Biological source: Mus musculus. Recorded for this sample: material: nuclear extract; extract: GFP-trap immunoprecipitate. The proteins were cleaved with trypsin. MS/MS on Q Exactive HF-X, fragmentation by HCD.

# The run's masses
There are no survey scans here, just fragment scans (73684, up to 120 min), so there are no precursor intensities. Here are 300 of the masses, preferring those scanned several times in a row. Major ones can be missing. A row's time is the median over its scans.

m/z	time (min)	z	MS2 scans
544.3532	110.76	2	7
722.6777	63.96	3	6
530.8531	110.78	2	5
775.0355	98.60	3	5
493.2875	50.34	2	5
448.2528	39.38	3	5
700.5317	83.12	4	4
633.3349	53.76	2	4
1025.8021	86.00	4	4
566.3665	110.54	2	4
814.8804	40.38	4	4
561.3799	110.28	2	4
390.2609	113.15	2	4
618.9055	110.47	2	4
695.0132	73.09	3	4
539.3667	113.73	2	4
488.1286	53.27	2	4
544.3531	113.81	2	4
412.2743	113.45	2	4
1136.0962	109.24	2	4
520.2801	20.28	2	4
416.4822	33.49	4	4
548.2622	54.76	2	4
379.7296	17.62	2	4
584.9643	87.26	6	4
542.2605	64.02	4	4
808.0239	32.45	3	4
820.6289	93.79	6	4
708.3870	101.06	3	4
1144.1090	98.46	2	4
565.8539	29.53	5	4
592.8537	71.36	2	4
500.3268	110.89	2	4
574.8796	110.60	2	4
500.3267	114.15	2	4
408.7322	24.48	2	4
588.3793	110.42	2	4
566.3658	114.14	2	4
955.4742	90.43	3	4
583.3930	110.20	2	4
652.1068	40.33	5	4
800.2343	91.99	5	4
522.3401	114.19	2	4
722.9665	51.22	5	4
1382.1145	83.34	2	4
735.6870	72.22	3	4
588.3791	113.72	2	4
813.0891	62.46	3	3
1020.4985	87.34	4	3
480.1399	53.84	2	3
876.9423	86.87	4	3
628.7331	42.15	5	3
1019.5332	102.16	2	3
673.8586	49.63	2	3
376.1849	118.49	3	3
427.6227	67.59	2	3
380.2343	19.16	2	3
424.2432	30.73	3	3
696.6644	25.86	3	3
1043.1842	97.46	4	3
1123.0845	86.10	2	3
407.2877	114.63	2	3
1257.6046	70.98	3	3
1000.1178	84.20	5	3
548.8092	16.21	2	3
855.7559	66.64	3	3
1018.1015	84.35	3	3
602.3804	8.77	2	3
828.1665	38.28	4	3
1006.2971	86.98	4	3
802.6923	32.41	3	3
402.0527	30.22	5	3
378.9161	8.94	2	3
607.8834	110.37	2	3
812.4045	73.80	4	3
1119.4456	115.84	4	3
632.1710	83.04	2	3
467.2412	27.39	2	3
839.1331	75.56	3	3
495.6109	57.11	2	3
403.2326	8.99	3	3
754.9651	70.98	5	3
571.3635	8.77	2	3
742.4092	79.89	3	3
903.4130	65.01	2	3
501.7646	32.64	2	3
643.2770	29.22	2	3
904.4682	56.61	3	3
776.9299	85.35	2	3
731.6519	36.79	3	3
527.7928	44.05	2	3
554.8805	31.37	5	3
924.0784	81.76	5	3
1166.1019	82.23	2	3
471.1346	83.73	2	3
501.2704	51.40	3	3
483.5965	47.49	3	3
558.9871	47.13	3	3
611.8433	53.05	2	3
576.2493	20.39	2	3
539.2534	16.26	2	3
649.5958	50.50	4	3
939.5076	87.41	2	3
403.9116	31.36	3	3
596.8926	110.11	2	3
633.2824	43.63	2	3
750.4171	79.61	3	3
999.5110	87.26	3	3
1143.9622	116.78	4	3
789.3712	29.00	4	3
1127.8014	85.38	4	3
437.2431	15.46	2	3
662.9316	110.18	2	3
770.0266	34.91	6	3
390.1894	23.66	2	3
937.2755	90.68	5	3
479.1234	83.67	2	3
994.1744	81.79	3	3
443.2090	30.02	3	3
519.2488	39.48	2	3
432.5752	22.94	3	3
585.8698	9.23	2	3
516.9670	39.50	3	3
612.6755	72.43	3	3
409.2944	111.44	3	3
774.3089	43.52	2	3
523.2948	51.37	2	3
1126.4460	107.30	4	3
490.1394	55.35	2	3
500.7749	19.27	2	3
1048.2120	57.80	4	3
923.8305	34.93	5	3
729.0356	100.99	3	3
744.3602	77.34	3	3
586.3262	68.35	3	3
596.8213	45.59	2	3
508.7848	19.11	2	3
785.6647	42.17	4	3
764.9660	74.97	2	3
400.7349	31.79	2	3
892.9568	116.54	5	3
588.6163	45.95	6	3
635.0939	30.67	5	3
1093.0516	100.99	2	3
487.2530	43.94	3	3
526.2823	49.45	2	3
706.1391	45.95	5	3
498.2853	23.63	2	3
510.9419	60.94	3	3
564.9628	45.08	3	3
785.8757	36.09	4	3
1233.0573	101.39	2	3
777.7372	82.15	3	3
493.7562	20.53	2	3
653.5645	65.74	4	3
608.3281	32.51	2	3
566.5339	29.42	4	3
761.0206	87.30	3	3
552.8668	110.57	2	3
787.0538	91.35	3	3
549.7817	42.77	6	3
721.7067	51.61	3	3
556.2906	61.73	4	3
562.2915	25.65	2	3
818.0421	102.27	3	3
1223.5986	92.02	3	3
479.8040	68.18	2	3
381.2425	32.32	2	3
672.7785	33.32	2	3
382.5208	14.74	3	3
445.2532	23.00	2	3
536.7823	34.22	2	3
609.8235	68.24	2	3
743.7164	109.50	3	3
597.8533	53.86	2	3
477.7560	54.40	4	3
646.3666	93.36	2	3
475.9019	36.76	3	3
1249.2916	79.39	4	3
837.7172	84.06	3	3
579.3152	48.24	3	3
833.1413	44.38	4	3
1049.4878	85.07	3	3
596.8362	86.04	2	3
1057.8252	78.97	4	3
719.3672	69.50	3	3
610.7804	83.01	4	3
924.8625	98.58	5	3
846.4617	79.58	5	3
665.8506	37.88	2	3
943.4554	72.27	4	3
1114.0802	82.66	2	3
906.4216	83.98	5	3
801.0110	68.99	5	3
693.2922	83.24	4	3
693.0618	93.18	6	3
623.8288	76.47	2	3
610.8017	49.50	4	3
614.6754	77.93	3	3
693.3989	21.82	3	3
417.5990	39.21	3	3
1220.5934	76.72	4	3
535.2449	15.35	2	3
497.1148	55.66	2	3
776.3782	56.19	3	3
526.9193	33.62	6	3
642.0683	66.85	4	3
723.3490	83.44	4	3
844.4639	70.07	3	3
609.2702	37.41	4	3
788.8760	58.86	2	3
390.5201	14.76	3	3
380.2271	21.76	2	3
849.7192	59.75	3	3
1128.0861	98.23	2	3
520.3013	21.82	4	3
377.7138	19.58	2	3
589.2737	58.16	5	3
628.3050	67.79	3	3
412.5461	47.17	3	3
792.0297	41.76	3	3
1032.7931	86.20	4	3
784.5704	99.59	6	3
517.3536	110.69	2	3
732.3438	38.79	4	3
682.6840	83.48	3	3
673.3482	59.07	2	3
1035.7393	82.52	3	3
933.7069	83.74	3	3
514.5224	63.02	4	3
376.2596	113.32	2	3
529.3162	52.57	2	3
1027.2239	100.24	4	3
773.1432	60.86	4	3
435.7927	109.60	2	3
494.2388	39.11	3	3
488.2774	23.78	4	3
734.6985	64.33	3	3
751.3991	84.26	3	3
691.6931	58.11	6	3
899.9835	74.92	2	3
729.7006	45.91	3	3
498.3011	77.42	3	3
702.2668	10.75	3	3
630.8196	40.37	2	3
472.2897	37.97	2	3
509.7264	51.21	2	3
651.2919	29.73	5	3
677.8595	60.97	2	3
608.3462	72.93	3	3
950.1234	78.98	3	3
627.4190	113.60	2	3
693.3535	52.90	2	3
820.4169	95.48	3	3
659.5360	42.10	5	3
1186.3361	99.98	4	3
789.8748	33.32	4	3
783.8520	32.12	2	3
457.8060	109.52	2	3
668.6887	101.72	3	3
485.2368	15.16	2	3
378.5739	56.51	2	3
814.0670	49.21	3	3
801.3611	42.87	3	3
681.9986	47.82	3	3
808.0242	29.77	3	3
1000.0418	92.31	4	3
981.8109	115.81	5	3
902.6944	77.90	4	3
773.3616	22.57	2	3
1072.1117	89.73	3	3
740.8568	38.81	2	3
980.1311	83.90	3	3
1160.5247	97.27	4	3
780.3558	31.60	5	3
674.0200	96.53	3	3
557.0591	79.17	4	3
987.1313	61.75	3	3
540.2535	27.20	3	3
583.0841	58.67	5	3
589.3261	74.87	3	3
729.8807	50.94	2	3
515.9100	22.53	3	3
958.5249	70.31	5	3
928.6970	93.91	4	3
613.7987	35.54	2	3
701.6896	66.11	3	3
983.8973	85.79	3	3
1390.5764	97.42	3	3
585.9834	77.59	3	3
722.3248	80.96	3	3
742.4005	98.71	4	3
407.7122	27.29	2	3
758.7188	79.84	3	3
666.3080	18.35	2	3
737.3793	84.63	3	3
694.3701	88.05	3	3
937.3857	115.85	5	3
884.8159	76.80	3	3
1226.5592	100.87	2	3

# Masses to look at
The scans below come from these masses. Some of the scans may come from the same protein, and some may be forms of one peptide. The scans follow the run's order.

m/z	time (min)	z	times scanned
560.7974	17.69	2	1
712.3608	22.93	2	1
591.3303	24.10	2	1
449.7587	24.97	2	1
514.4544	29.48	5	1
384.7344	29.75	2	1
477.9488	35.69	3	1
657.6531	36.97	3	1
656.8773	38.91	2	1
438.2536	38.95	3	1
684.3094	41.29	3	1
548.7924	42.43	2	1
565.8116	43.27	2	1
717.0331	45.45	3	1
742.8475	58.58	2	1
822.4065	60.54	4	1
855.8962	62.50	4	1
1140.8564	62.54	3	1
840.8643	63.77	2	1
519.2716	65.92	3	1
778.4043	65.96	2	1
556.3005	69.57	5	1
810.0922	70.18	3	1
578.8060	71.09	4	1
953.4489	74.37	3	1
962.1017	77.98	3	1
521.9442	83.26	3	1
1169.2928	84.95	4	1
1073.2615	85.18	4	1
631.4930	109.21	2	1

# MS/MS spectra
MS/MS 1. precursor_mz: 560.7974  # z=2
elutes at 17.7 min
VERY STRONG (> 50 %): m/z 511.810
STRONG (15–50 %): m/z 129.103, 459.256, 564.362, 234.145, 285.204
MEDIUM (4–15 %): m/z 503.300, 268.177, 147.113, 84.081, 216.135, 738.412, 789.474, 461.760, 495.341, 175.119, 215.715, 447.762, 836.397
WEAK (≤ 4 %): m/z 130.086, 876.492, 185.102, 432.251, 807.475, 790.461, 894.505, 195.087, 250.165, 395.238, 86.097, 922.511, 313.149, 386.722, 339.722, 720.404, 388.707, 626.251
Top hit: unassigned

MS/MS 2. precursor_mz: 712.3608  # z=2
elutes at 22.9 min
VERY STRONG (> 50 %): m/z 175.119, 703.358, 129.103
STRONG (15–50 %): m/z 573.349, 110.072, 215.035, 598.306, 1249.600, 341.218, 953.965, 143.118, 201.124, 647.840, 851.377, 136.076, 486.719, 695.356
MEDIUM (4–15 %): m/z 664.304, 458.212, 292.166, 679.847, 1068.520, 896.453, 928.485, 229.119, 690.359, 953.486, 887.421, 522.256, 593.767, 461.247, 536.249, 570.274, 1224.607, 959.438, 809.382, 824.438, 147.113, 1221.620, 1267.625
Top hit: EVYKSEDRLER 90%
Peak labels:
mz,ion
175.12,y_1 +R
573.35,y_4 +RLE
598.31,y_9²⁺
647.84,y_10²⁺ +V
229.12,b_2 +EV
851.38,b_7
1249.60,b_10 +RLE
887.42,y_7-NH3
201.12,a_2
703.36,precursor-H2O²⁺
292.17,internal YK
136.08,immonium Y

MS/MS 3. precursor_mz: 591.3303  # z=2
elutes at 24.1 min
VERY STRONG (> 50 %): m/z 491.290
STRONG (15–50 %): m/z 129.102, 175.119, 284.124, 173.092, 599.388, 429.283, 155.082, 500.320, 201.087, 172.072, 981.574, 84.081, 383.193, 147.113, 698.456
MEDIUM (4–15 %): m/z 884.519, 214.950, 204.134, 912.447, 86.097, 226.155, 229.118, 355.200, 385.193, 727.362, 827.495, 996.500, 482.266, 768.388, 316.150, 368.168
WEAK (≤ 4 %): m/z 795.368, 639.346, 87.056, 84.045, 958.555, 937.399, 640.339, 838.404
Top hit: AEPGEVVAPKGK 99%
Peak labels:
mz,ion
147.11,y_1 +K
204.13,y_2 +G
429.28,y_4 +PK
500.32,y_5 +A
599.39,y_6 +V
698.46,y_7 +V
827.50,y_8 +E
884.52,y_9 +G
981.57,y_10 +P
491.29,y_10²⁺
201.09,b_2 +AE
129.10,y_1-H2O
173.09,a_2
155.08,internal PG
226.16,internal PK
229.12,internal EV
284.12,internal EPG
383.19,internal PGEV
84.05,immonium E-H2O
84.08,immonium K-NH3

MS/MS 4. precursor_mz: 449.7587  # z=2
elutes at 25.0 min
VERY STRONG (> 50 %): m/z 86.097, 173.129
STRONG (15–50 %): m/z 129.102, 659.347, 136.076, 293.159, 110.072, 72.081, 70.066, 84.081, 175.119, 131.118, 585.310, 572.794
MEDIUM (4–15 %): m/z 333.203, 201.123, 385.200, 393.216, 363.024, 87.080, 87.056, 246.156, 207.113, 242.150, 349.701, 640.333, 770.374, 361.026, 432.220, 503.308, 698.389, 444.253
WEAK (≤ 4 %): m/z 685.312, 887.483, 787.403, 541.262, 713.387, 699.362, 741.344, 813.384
Top hit: LSLHATTR 95%
Peak labels:
mz,ion
175.12,y_1 +R
585.31,y_5
293.16,y_5²⁺
698.39,y_6 +L
349.70,y_6²⁺
393.22,y_7²⁺ +S
201.12,b_2 +LS
173.13,a_2
86.10,immonium L/I
110.07,immonium H

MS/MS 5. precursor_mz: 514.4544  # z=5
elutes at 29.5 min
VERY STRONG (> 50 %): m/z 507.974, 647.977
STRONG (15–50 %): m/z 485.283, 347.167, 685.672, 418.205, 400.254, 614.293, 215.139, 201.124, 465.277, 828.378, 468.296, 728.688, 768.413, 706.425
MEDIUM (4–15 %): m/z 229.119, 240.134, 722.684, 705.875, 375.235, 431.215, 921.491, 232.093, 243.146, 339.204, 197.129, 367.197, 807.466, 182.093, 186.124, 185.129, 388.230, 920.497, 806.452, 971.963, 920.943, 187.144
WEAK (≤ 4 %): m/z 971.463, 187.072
Top hit: EGVVEITGKHEERQDEHGYISR 90%
Peak labels:
mz,ion
375.24,y_3 +ISR
431.22,y_7²⁺
828.38,y_13²⁺
920.94,y_15²⁺ +GK
614.29,y_15³⁺
971.46,y_16²⁺ +T
647.98,y_16³⁺
685.67,y_17³⁺ +I
728.69,y_18³⁺ +E
187.07,b_2 +EG
367.20,b_4-H2O
400.25,internal ITGK
971.96,y_16²⁺+i

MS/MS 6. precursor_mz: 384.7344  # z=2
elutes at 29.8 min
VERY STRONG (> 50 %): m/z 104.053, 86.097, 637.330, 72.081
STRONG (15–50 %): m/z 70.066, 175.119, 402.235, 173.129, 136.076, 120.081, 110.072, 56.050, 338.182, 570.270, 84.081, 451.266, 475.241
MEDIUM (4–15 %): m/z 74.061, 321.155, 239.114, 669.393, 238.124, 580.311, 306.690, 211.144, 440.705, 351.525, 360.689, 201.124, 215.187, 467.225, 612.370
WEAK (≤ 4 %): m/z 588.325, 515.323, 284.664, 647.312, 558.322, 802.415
Top hit: VGPLPGTK 98%
Peak labels:
mz,ion
402.24,y_4
515.32,y_5 +L
612.37,y_6 +P
306.69,y_6²⁺
669.39,y_7 +G
70.07,immonium P
72.08,immonium V
74.06,immonium T
84.08,immonium K-NH3
86.10,immonium L/I

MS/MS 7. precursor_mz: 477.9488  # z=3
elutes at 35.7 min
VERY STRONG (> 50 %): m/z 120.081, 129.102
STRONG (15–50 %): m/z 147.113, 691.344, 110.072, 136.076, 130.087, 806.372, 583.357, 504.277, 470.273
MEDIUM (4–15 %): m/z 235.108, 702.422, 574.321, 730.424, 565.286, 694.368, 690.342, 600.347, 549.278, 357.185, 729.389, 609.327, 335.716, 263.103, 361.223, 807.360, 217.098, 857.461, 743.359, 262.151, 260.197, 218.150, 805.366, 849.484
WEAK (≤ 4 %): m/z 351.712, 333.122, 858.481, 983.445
Top hit: RAELLFKEVQAK 99%
Peak labels:
mz,ion
147.11,y_1 +K
218.15,y_2 +A
574.32,y_5 +EVQ
702.42,y_6 +K
351.71,y_6²⁺
849.48,y_7 +F
357.19,b_3 +RAE
470.27,b_4 +L
583.36,b_5 +L
730.42,b_6 +F
129.10,y_1-H2O
130.09,y_1-NH3
120.08,immonium F

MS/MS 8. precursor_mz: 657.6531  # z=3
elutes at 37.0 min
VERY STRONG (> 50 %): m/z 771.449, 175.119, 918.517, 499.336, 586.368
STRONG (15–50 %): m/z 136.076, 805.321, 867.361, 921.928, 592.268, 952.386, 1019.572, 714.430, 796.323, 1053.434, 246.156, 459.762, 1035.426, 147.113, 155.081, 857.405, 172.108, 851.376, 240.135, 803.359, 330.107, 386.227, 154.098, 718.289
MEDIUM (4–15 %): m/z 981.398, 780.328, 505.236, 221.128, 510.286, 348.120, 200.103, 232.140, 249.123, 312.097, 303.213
Top hit: KEESEDSFTFGQSPVKR 99%
Peak labels:
mz,ion
175.12,y_1 +R
303.21,y_2 +K
499.34,y_4 +PV
586.37,y_5 +S
714.43,y_6 +Q
771.45,y_7 +G
386.23,y_7²⁺
918.52,y_8 +F
459.76,y_8²⁺
1019.57,y_9 +T
510.29,y_9²⁺
857.41,y_15²⁺
921.93,y_16²⁺ +E
718.29,b_6
805.32,b_7 +S
952.39,b_8 +F
1053.43,b_9 +T
240.14,b_2-H2O
1035.43,b_9-H2O
221.13,internal FT-CO
249.12,internal FT

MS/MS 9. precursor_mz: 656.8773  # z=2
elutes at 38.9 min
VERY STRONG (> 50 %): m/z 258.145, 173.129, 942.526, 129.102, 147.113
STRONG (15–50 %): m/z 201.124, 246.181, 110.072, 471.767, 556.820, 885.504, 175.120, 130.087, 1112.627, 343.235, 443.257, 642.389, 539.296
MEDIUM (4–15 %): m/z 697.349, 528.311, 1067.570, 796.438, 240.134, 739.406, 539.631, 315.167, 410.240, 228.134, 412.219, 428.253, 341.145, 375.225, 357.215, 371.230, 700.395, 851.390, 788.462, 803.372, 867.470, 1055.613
Top hit: SLGLGPGEKVEVK 99%
Peak labels:
mz,ion
147.11,y_1 +K
246.18,y_2 +V
375.23,y_3 +E
885.50,y_8
443.26,y_8²⁺
942.53,y_9 +G
471.77,y_9²⁺
1055.61,y_10 +L
528.31,y_10²⁺
1112.63,y_11 +G
556.82,y_11²⁺
201.12,b_2 +SL
258.15,b_3 +G
371.23,b_4 +L
428.25,b_5 +G
1067.57,b_11
129.10,y_1-H2O
130.09,y_1-NH3
357.22,y_3-H2O
240.13,b_3-H2O
410.24,b_5-H2O
173.13,a_2
343.24,a_4
228.13,internal GLG
315.17,internal GEK
341.15,internal GPGE
412.22,internal PGEK

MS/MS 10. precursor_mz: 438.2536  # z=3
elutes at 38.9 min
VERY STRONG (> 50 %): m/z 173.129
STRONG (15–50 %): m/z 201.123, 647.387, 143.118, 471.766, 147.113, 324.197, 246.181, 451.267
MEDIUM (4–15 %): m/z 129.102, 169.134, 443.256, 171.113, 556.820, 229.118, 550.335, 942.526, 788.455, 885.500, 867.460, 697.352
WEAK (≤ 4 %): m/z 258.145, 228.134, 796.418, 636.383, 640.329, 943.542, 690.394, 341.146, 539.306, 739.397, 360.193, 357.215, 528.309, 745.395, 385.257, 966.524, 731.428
The same neutral mass as scan 9, at another charge and at about the same time. The peaks in common include scan 9's y_1, y_2, y_8, y_8²⁺, y_9, y_9²⁺, y_10²⁺ and y_11²⁺.
Top hit: SLGLGPGEKVEVK 99%
Peak labels:
mz,ion
147.11,y_1 +K
246.18,y_2 +V
731.43,y_6
788.46,y_7 +G
885.50,y_8 +P
443.26,y_8²⁺
942.53,y_9 +G
471.77,y_9²⁺
528.31,y_10²⁺ +L
556.82,y_11²⁺ +G
201.12,b_2 +SL
258.15,b_3 +G
129.10,y_1-H2O
357.22,y_3-H2O
173.13,a_2
143.12,internal LG-CO
171.11,internal LG
228.13,internal GLG
229.12,internal VE
341.15,internal GPGE
640.33,internal PGEKVE

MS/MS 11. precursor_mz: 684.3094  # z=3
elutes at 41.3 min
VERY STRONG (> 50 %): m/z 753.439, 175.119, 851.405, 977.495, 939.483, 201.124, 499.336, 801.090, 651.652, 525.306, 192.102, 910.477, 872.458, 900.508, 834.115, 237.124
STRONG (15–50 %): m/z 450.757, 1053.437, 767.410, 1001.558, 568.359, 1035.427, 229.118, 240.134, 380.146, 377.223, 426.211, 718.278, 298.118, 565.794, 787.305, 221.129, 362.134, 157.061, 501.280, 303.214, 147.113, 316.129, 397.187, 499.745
Against scan 8, the neutral mass is about 79.97 Da heavier. The peaks in common include scan 8's b_6, b_9, y_1, y_2 and y_4. Shifted by that mass, divided by the ion's charge: that scan's y_7 to 851.41, y_7²⁺ to 426.21, y_8²⁺ to 499.75.
Top hit: KEESEDSFTFGQS[Phospho]PVKR 99%
Peak labels:
mz,ion
175.12,y_1 +R
303.21,y_2 +K
499.34,y_4 +PV
851.41,y_7 +GQS[Phospho]
426.21,y_7²⁺
499.75,y_8²⁺ +F
718.28,b_6
1053.44,b_9 +SFT
568.36,y_5-H3PO4
753.44,y_7-H3PO4
377.22,y_7-H3PO4²⁺
900.51,y_8-H3PO4
450.76,y_8-H3PO4²⁺
1001.56,y_9-H3PO4
501.28,y_9-H3PO4²⁺
240.13,b_2-H2O
787.31,b_7-H2O
1035.43,b_9-H2O
651.65,precursor-H3PO4³⁺

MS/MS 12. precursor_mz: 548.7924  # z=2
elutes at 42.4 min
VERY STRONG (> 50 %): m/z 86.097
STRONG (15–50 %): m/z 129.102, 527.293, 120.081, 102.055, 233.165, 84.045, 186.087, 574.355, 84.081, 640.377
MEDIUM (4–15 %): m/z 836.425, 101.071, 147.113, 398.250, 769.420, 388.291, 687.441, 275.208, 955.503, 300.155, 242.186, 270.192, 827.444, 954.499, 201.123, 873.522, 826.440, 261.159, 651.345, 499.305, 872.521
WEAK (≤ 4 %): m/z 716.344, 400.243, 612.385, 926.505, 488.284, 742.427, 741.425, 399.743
Top hit: FIGQYGNGLK 75%
Peak labels:
mz,ion
147.11,y_1 +K
488.28,y_5
651.35,y_6 +Y
836.43,y_8 +GQ
261.16,b_2 +FI
129.10,y_1-H2O
242.19,y_2-H2O
233.17,a_2
84.05,immonium Q-NH3
84.08,immonium K-NH3
86.10,immonium L/I
101.07,immonium Q
120.08,immonium F
Probable co-eluting peptide: RLQELEGQIADLKK/3 at m/z 547.65, with b_2 270.19, y_2 275.21, y_3 388.29, b_3 398.25, b_4 527.29, y_5 574.36, b_5 640.38, y_6 687.44, b_6 769.42, b_7 826.44, y_8 872.52, b_8 954.50

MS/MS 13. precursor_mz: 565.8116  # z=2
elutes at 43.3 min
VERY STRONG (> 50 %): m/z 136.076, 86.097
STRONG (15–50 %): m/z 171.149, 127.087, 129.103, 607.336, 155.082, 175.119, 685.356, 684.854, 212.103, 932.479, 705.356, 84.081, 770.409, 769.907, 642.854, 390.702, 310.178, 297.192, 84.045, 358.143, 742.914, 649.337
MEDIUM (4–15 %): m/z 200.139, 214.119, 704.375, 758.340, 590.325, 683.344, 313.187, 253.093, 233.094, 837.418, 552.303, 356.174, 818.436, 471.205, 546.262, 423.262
Top hit: VVNIDTNSLR 99%
Peak labels:
mz,ion
175.12,y_1 +R
590.33,y_5
705.36,y_6 +D
818.44,y_7 +I
932.48,y_8 +N
313.19,b_3 +VVN
171.15,a_2
86.10,immonium L/I
Probable co-eluting peptide: AFHDQEGAGPMEIYK/3 at m/z 564.93, with y_2 310.18, b_3 356.17, y_3 423.26, y_4 552.30, y_5 683.34, y_7 837.42

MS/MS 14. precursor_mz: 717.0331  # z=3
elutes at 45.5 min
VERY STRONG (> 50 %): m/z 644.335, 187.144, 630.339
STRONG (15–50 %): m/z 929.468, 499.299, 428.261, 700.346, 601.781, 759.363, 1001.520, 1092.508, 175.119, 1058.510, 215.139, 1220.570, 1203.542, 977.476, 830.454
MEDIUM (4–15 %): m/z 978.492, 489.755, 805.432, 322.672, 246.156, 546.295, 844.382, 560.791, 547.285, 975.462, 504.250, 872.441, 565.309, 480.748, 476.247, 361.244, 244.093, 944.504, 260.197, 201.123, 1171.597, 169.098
Top hit: KDLAHTPSQLEGLDPATEAR 99%
Peak labels:
mz,ion
175.12,y_1 +R
246.16,y_2 +A
476.25,y_4 +TE
547.29,y_5 +A
644.34,y_6 +P
322.67,y_6²⁺
759.36,y_7 +D
872.44,y_8 +L
929.47,y_9 +G
1058.51,y_10 +E
1171.60,y_11 +L
565.31,b_5
978.49,b_9
489.76,b_9²⁺
546.30,b_10²⁺ +L
480.75,b_9-H2O²⁺
169.10,internal PA

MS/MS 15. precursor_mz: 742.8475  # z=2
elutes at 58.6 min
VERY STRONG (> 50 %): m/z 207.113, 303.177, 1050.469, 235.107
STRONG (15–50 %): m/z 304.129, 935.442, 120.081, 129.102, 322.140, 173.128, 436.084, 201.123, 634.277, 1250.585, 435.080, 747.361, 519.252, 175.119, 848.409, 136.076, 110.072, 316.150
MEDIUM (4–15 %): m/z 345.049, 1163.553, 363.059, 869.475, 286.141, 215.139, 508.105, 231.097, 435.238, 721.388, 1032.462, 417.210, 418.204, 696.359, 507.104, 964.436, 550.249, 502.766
Top hit: SFSLDSTLDTDQR 99%
Peak labels:
mz,ion
175.12,y_1 +R
303.18,y_2 +Q
418.20,y_3 +D
519.25,y_4 +T
634.28,y_5 +D
747.36,y_6 +L
848.41,y_7 +T
935.44,y_8 +S
1050.47,y_9 +D
1163.55,y_10 +L
1250.59,y_11 +S
235.11,b_2 +SF
322.14,b_3 +S
550.25,b_5 +LD
1032.46,y_9-H2O
304.13,b_3-H2O
417.21,b_4-H2O
207.11,a_2
173.13,internal SL-CO
201.12,internal SL
215.14,internal TL
316.15,internal SLD
120.08,immonium F

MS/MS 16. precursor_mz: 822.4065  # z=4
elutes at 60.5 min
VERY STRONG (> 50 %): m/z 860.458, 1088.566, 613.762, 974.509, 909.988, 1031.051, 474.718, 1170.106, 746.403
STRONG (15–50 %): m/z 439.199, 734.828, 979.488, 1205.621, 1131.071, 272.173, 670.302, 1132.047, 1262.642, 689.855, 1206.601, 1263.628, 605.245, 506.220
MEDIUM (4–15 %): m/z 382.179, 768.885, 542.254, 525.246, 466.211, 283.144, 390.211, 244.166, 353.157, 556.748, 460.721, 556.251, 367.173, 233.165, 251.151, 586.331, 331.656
Top hit: NTHATTHNAYDLEVIDIFKIEREGESQR 90%
Peak labels:
mz,ion
390.21,y_3 +SQR
689.86,y_11²⁺
746.40,y_12²⁺ +I
860.46,y_14²⁺ +ID
909.99,y_15²⁺ +V
974.51,y_16²⁺ +E
1031.05,y_17²⁺ +L
1088.57,y_18²⁺ +D
1170.11,y_19²⁺ +Y
1205.62,y_20²⁺ +A
1262.64,y_21²⁺ +N
353.16,b_3 +NTH
525.25,b_5 +AT
382.18,b_7²⁺ +TH
439.20,b_8²⁺ +N
474.72,b_9²⁺ +A
556.25,b_10²⁺ +Y
613.76,b_11²⁺ +D
670.30,b_12²⁺ +L
734.83,b_13²⁺ +E
466.21,b_9-NH3²⁺
605.25,b_11-NH3²⁺
556.75,b_10²⁺+i

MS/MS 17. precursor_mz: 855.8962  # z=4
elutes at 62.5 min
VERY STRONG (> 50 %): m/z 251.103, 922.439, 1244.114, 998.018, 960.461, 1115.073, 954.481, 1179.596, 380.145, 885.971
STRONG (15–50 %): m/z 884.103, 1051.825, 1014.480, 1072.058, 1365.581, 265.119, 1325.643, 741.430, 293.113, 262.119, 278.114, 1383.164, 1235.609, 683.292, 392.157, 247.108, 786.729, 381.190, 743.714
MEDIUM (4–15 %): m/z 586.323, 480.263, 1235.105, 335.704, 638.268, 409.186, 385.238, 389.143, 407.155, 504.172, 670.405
Top hit: SYEYNNYEESFSHSSDLTLQQEVPIRER 90%
Peak labels:
mz,ion
670.41,y_5
335.70,y_5²⁺
385.24,y_6²⁺ +V
741.43,y_12²⁺
885.97,y_15²⁺ +SSD
998.02,y_17²⁺ +SH
1115.07,y_19²⁺ +SF
743.71,y_19³⁺
1179.60,y_20²⁺ +E
786.73,y_20³⁺
1244.11,y_21²⁺ +E
1325.64,y_22²⁺ +Y
884.10,y_22³⁺
1014.48,y_25³⁺ +YNN
251.10,b_2 +SY
380.15,b_3 +E
1235.11,y_21-H2O²⁺
265.12,internal YE-CO
278.11,internal YN
293.11,internal YE
389.14,internal EYN-H2O
392.16,internal YNN
407.16,internal EYN
1235.61,y_21-H2O²⁺+i

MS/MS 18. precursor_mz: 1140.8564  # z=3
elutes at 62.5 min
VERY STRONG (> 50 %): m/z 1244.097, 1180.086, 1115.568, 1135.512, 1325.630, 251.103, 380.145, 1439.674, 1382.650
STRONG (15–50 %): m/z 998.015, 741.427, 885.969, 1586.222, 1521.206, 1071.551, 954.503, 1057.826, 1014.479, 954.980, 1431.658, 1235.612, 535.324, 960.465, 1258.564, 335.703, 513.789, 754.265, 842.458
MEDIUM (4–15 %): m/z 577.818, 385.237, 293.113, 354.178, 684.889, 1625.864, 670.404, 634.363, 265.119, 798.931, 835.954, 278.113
The same neutral mass as scan 17, in a different charge state and at about the same time. Recurring here: that scan's y_5²⁺, y_6²⁺, y_12²⁺, y_15²⁺, y_17²⁺, y_21²⁺, y_22²⁺ and y_25³⁺.
Top hit: SYEYNNYEESFSHSSDLTLQQEVPIRER 99%
Peak labels:
mz,ion
670.40,y_5
335.70,y_5²⁺
385.24,y_6²⁺ +V
513.79,y_8²⁺ +QE
577.82,y_9²⁺ +Q
634.36,y_10²⁺ +L
684.89,y_11²⁺ +T
741.43,y_12²⁺ +L
798.93,y_13²⁺ +D
842.46,y_14²⁺ +S
885.97,y_15²⁺ +S
954.50,y_16²⁺ +H
998.02,y_17²⁺ +S
1071.55,y_18²⁺ +F
1244.10,y_21²⁺ +EES
1325.63,y_22²⁺ +Y
1382.65,y_23²⁺ +N
1439.67,y_24²⁺ +N
1521.21,y_25²⁺ +Y
1014.48,y_25³⁺
251.10,b_2 +SY
380.15,b_3 +E
1235.61,y_21-NH3²⁺
754.27,b_6-NH3
265.12,internal YE-CO
278.11,internal YN
293.11,internal YE

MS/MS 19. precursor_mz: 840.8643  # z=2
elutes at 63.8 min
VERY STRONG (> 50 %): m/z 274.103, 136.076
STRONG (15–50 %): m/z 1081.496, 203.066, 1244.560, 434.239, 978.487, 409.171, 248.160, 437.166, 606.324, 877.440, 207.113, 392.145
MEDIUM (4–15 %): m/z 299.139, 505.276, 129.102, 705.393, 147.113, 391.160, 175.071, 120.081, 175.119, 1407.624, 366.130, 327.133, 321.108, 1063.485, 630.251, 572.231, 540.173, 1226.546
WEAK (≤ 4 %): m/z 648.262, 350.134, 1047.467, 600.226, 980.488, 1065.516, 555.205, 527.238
Top hit: SDAYYCTGDVTAWTK 99%
Peak labels:
mz,ion
147.11,y_1 +K
248.16,y_2 +T
434.24,y_3 +W
505.28,y_4 +A
606.32,y_5 +T
705.39,y_6 +V
877.44,y_8 +GD
978.49,y_9 +T
1081.50,y_10 +C
1244.56,y_11 +Y
1407.62,y_12 +Y
203.07,b_2 +SD
274.10,b_3 +A
437.17,b_4 +Y
600.23,b_5 +Y
129.10,y_1-H2O
1063.49,y_10-H2O
1226.55,y_11-H2O
175.07,a_2
409.17,a_4
572.23,a_5
299.14,internal YY-CO
327.13,internal YY
350.13,internal DAY
136.08,immonium Y

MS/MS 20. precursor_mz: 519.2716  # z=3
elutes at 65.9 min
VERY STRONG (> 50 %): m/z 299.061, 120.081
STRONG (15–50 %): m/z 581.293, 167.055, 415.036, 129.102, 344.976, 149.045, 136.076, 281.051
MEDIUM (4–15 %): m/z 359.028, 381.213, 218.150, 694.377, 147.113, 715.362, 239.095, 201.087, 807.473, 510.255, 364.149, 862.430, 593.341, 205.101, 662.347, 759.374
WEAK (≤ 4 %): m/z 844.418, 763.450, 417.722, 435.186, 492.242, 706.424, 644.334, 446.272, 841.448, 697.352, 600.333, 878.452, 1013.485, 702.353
Top hit: AEKTLGDFLAEYAK 99%
Peak labels:
mz,ion
147.11,y_1 +K
218.15,y_2 +A
381.21,y_3 +Y
510.26,y_4 +E
581.29,y_5 +A
694.38,y_6 +L
841.45,y_7 +F
1013.49,y_9 +GD
201.09,b_2 +AE
600.33,b_6
715.36,b_7 +D
862.43,b_8 +F
129.10,y_1-H2O
492.24,y_4-H2O
697.35,b_7-H2O
844.42,b_8-H2O
364.15,internal AEY
435.19,internal AEYA
120.08,immonium F
136.08,immonium Y

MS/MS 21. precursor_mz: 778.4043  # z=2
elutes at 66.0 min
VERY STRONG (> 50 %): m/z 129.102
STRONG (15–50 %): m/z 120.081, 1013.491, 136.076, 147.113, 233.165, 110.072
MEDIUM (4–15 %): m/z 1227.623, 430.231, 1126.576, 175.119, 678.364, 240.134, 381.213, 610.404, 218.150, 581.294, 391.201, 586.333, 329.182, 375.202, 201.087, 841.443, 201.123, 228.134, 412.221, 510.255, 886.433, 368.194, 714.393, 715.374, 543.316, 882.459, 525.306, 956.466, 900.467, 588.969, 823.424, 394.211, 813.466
The same neutral mass as scan 20, in a different charge state and at about the same time. The peaks in common include scan 20's b_2, y_1, y_2, y_3, y_4, y_5, y_7 and y_9.
Top hit: AEKTLGDFLAEYAK 99%
Peak labels:
mz,ion
147.11,y_1 +K
218.15,y_2 +A
381.21,y_3 +Y
510.26,y_4 +E
581.29,y_5 +A
841.44,y_7 +FL
956.47,y_8 +D
1013.49,y_9 +G
1126.58,y_10 +L
1227.62,y_11 +T
678.36,y_12²⁺ +K
201.09,b_2 +AE
329.18,b_3 +K
430.23,b_4 +T
543.32,b_5 +L
129.10,y_1-H2O
201.12,y_2-NH3
823.42,y_7-H2O
412.22,b_4-H2O
525.31,b_5-H2O
120.08,immonium F
136.08,immonium Y

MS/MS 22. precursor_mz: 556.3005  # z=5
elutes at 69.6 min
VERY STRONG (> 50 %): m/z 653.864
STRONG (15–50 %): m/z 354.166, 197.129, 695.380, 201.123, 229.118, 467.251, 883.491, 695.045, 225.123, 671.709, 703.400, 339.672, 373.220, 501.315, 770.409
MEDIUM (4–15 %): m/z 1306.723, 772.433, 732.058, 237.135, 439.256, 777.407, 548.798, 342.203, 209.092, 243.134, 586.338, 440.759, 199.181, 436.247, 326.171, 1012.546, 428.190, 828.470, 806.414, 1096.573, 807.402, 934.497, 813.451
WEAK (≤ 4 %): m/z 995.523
Top hit: [Gln->pyro-Glu]-QLELVEPSGWIHVPLTDNHKKPTR 99%
Peak labels:
mz,ion
373.22,y_3 +PTR
501.32,y_4 +K
440.76,y_7²⁺ +NHK
548.80,y_9²⁺ +TD
1306.72,y_11 +PL
653.86,y_11²⁺
436.25,y_11³⁺
703.40,y_12²⁺ +V
828.47,y_14²⁺ +IH
695.05,y_18³⁺
225.12,b_2 +[Gln->pyro-Glu]-QL
354.17,b_3 +E
467.25,b_4 +L
197.13,a_2
326.17,a_3
439.26,a_4
201.12,internal VE-CO
229.12,internal VE
237.14,internal HV
243.13,internal LE
342.20,internal ELV
428.19,internal PSGW
695.38,y_18³⁺+i

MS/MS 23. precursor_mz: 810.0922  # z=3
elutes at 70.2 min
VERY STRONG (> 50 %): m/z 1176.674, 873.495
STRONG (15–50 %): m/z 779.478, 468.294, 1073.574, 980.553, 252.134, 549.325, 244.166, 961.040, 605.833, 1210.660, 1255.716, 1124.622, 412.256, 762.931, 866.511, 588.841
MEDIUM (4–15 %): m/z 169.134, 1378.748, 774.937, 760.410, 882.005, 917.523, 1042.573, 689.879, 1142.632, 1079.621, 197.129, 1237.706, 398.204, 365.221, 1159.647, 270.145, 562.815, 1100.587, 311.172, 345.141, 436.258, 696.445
Top hit: TGADYSATLPRPAMGGSVPTLPLR 90%
Peak labels:
mz,ion
696.45,y_6
774.94,y_15²⁺
882.01,y_17²⁺ +TL
917.52,y_18²⁺ +A
961.04,y_19²⁺ +S
1042.57,y_20²⁺ +Y
345.14,b_4
873.50,y_17-NH3²⁺

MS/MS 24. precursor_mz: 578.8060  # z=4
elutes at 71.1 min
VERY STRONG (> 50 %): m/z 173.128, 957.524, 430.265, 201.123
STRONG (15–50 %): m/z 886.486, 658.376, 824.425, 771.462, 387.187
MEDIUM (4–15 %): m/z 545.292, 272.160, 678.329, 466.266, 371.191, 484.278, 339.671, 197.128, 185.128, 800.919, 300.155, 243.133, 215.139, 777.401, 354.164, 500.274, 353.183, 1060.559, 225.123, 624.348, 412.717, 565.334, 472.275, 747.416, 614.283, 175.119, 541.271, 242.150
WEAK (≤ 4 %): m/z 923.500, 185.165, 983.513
Top hit: QLELVEPSGWIHVPLTDNHK 90%
Peak labels:
mz,ion
614.28,y_5
243.13,y_6³⁺ +L
824.43,y_7 +P
412.72,y_7²⁺
923.50,y_8 +V
1060.56,y_9 +H
800.92,y_14²⁺
242.15,b_2 +QL
371.19,b_3 +E
484.28,b_4 +L
225.12,b_2-NH3
353.18,b_3-H2O
354.16,b_3-NH3
466.27,b_4-H2O
565.33,b_5-H2O
Probable co-eluting peptide: SLADILDPSVK/2 at m/z 579.32, with b_2 201.12, b_3 272.16, b_4 387.19, y_4 430.27, b_5 500.27, y_5 545.29, y_6 658.38, y_7 771.46, y_8 886.49, y_9 957.52

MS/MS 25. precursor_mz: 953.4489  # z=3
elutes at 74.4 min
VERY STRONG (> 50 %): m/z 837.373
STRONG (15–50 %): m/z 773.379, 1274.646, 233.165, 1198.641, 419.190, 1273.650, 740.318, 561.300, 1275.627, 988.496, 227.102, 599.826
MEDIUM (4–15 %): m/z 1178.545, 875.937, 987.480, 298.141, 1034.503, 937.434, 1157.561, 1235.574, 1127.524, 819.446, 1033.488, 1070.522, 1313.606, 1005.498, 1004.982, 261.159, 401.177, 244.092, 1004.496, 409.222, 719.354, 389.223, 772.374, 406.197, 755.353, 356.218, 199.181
Top hit: FLQDTDMEQGFSGGFPISKPDGISER 90%
Peak labels:
mz,ion
561.30,y_5
773.38,y_7 +PD
988.50,y_9 +SK
1198.64,y_11 +PI
599.83,y_11²⁺
875.94,y_17²⁺
1004.50,y_19²⁺ +EQ
1127.52,y_21²⁺ +DM
1235.57,y_23²⁺ +DT
261.16,b_2 +FL
389.22,b_3 +Q
233.17,a_2

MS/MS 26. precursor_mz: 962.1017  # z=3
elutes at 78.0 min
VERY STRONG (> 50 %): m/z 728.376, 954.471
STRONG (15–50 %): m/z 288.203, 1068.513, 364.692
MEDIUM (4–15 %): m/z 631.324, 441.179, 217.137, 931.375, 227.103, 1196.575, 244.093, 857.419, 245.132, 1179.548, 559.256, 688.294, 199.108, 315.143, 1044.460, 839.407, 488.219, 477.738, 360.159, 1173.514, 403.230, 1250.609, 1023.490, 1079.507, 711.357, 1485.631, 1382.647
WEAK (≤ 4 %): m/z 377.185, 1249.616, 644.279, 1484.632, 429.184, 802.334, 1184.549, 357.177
Top hit: MLDQAENELENGGTWQNPEPPMDIR 99%
Peak labels:
mz,ion
288.20,y_2 +IR
403.23,y_3 +D
631.32,y_5 +PM
728.38,y_6 +P
364.69,y_6²⁺
857.42,y_7 +E
954.47,y_8 +P
477.74,y_8²⁺
1068.51,y_9 +N
1196.58,y_10 +Q
1382.65,y_11 +W
245.13,b_2 +ML
360.16,b_3 +D
488.22,b_4 +Q
559.26,b_5 +A
688.29,b_6 +E
802.33,b_7 +N
931.38,b_8 +E
1044.46,b_9 +L
1173.51,b_10 +E
711.36,y_6-NH3
839.41,y_7-H2O
1179.55,y_10-NH3
1484.63,b_14-H2O
1485.63,b_14-NH3
217.14,a_2
199.11,internal PE-CO
227.10,internal PE
244.09,internal DQ
315.14,internal WQ
357.18,internal LDQ
441.18,internal PPMD

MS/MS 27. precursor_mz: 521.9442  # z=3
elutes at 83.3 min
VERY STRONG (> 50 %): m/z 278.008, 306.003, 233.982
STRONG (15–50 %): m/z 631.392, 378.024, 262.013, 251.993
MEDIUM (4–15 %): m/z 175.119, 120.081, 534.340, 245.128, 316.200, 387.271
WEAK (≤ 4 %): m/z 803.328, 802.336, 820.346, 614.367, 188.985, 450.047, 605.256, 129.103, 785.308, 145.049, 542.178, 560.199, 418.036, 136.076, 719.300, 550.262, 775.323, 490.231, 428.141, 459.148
Top hit: LFNDDNTIPFIVR 99%
Peak labels:
mz,ion
175.12,y_1 +R
387.27,y_3 +IV
534.34,y_4 +F
631.39,y_5 +P
316.20,y_5²⁺
490.23,b_4
605.26,b_5 +D
719.30,b_6 +N
820.35,b_7 +T
614.37,y_5-NH3
802.34,b_7-H2O
803.33,b_7-NH3
459.15,internal NDDN
120.08,immonium F

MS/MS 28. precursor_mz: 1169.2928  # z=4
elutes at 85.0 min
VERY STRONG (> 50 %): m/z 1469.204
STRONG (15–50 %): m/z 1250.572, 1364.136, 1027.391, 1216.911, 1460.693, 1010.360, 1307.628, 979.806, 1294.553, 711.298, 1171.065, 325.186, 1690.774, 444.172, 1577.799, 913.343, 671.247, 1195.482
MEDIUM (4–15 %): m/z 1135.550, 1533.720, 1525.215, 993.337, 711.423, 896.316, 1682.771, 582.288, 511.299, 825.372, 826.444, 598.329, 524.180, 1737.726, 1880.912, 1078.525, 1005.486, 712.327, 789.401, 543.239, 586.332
Top hit: YDMNFNQNPAVGEQEPINLTENFQSTDYKESLMDLSHLNK 90%
Peak labels:
mz,ion
511.30,y_4
598.33,y_5 +S
711.42,y_6 +L
826.44,y_7 +D
1577.80,y_13
789.40,y_13²⁺
1880.91,y_16 +STD
1078.53,y_18²⁺ +FQ
1135.55,y_19²⁺ +N
1250.57,y_21²⁺ +TE
1364.14,y_23²⁺ +NL
1469.20,y_25²⁺ +PI
979.81,y_25³⁺
1533.72,y_26²⁺ +E
1690.77,y_29²⁺ +GEQ
524.18,b_4
671.25,b_5 +F
913.34,b_7 +NQ
1027.39,b_8 +N
1195.48,b_10 +PA
1294.55,b_11 +V
1737.73,b_15
1460.69,y_25-NH3²⁺
1525.22,y_26-NH3²⁺
896.32,b_7-NH3
1010.36,b_8-NH3
325.19,internal PIN
444.17,internal GEQE
582.29,internal PAVGEQ

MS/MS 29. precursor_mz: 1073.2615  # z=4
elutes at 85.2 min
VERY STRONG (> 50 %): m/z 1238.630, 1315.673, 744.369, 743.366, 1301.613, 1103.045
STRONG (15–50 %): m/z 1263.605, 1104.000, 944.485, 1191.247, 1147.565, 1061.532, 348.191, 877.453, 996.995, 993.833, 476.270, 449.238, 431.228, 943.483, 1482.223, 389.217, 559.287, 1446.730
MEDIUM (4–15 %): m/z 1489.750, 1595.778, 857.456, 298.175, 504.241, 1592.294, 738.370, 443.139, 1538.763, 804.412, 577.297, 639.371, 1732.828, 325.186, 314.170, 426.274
Top hit: FLQDTDMEQGFSGGFPISKPDGISEREQDLQVFDLESK 60%
Peak labels:
mz,ion
476.27,y_4
738.37,y_6 +FD
997.00,y_17²⁺
1103.05,y_19²⁺ +PD
1315.67,y_23²⁺
877.45,y_23³⁺
1489.75,y_27²⁺
1061.53,y_29³⁺ +GF
389.22,b_3 +FLQ
504.24,b_4 +D
298.18,internal PIS
426.27,internal PISK

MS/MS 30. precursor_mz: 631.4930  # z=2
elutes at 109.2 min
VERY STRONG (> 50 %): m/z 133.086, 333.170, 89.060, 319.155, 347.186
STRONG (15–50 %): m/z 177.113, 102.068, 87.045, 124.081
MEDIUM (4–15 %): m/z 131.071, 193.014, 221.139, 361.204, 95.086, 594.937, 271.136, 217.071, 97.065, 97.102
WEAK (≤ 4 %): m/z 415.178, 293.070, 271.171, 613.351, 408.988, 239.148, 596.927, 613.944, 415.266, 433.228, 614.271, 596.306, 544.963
Top hit: not identified

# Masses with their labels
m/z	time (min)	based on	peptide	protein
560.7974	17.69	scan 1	not assigned	-
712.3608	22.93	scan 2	EVYKSEDRLER	Znf655
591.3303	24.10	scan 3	AEPGEVVAPKGK	Parp1
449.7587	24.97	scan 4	LSLHATTR	Fbxo5
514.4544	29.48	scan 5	EGVVEITGKHEERQDEHGYISR	Hspb1
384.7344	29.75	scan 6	VGPLPGTK	Fbxo5
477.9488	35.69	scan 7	RAELLFKEVQAK	Morc1
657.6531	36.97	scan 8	KEESEDSFTFGQSPVKR	Srbd1
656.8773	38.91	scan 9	SLGLGPGEKVEVK	Srbd1
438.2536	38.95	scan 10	SLGLGPGEKVEVK	Srbd1
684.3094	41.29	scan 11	KEESEDSFTFGQS[Phospho]PVKR	Srbd1
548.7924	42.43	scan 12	FIGQYGNGLK (uncertain)	Morc1, if the peptide is right
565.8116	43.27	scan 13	VVNIDTNSLR	Ncoa3
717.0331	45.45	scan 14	KDLAHTPSQLEGLDPATEAR	Ccnk
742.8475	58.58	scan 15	SFSLDSTLDTDQR	Znf655
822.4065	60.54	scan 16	NTHATTHNAYDLEVIDIFKIEREGESQR	Parp1
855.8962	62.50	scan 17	SYEYNNYEESFSHSSDLTLQQEVPIRER	Znf655
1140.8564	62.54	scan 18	SYEYNNYEESFSHSSDLTLQQEVPIRER	Znf655
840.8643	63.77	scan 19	SDAYYCTGDVTAWTK	Parp1
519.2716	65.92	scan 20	AEKTLGDFLAEYAK	Parp1
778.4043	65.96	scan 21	AEKTLGDFLAEYAK	Parp1
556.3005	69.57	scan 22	[Gln->pyro-Glu]-QLELVEPSGWIHVPLTDNHKKPTR	Anapc10
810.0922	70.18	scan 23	TGADYSATLPRPAMGGSVPTLPLR	Ncoa3
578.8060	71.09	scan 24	QLELVEPSGWIHVPLTDNHK	Anapc10
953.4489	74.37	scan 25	FLQDTDMEQGFSGGFPISKPDGISER	Znf655
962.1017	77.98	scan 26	MLDQAENELENGGTWQNPEPPMDIR	Zrsr2
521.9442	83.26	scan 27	LFNDDNTIPFIVR	Srbd1
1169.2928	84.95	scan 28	YDMNFNQNPAVGEQEPINLTENFQSTDYKESLMDLSHLNK	Znf655
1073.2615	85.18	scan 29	FLQDTDMEQGFSGGFPISKPDGISEREQDLQVFDLESK (uncertain)	Znf655, if the peptide is right
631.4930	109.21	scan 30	not assigned	-

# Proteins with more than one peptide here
- Scans 2, 15, 17, 18, 25 and 28: 5 peptides of Zinc finger protein 655 (Znf655, Q9CZP3). These scans cover residues 33-58, 123-133, 169-181, 193-232 and 466-493 of its 541 residues. Scan 29 may belong here too.
- Scans 3, 16, 19, 20 and 21: 4 peptides of Poly [ADP-ribose] polymerase (Parp1, Q921K2). These scans cover residues 106-119, 307-321, 488-499 and 820-847 of its 1014 residues.
- Scans 4 and 6: 2 peptides of F-box only protein 5 (Fbxo5, Q7TSG3). These scans cover residues 283-290 and 405-412 of its 421 residues.
- Scans 8, 9, 10, 11 and 27: 3 peptides of S1 RNA-binding domain-containing protein 1 (Srbd1, Q497V5). These scans cover residues 162-178, 230-242 and 951-963 of its 982 residues.
- Scans 13 and 23: 2 peptides of Nuclear receptor coactivator 3 (Ncoa3, O09000). These scans cover residues 275-284 and 930-953 of its 1398 residues.
- Scans 22 and 24: 2 peptides of Anaphase-promoting complex subunit 10 (Anapc10, Q8K2H6). These scans cover residues 110-133 of its 185 residues.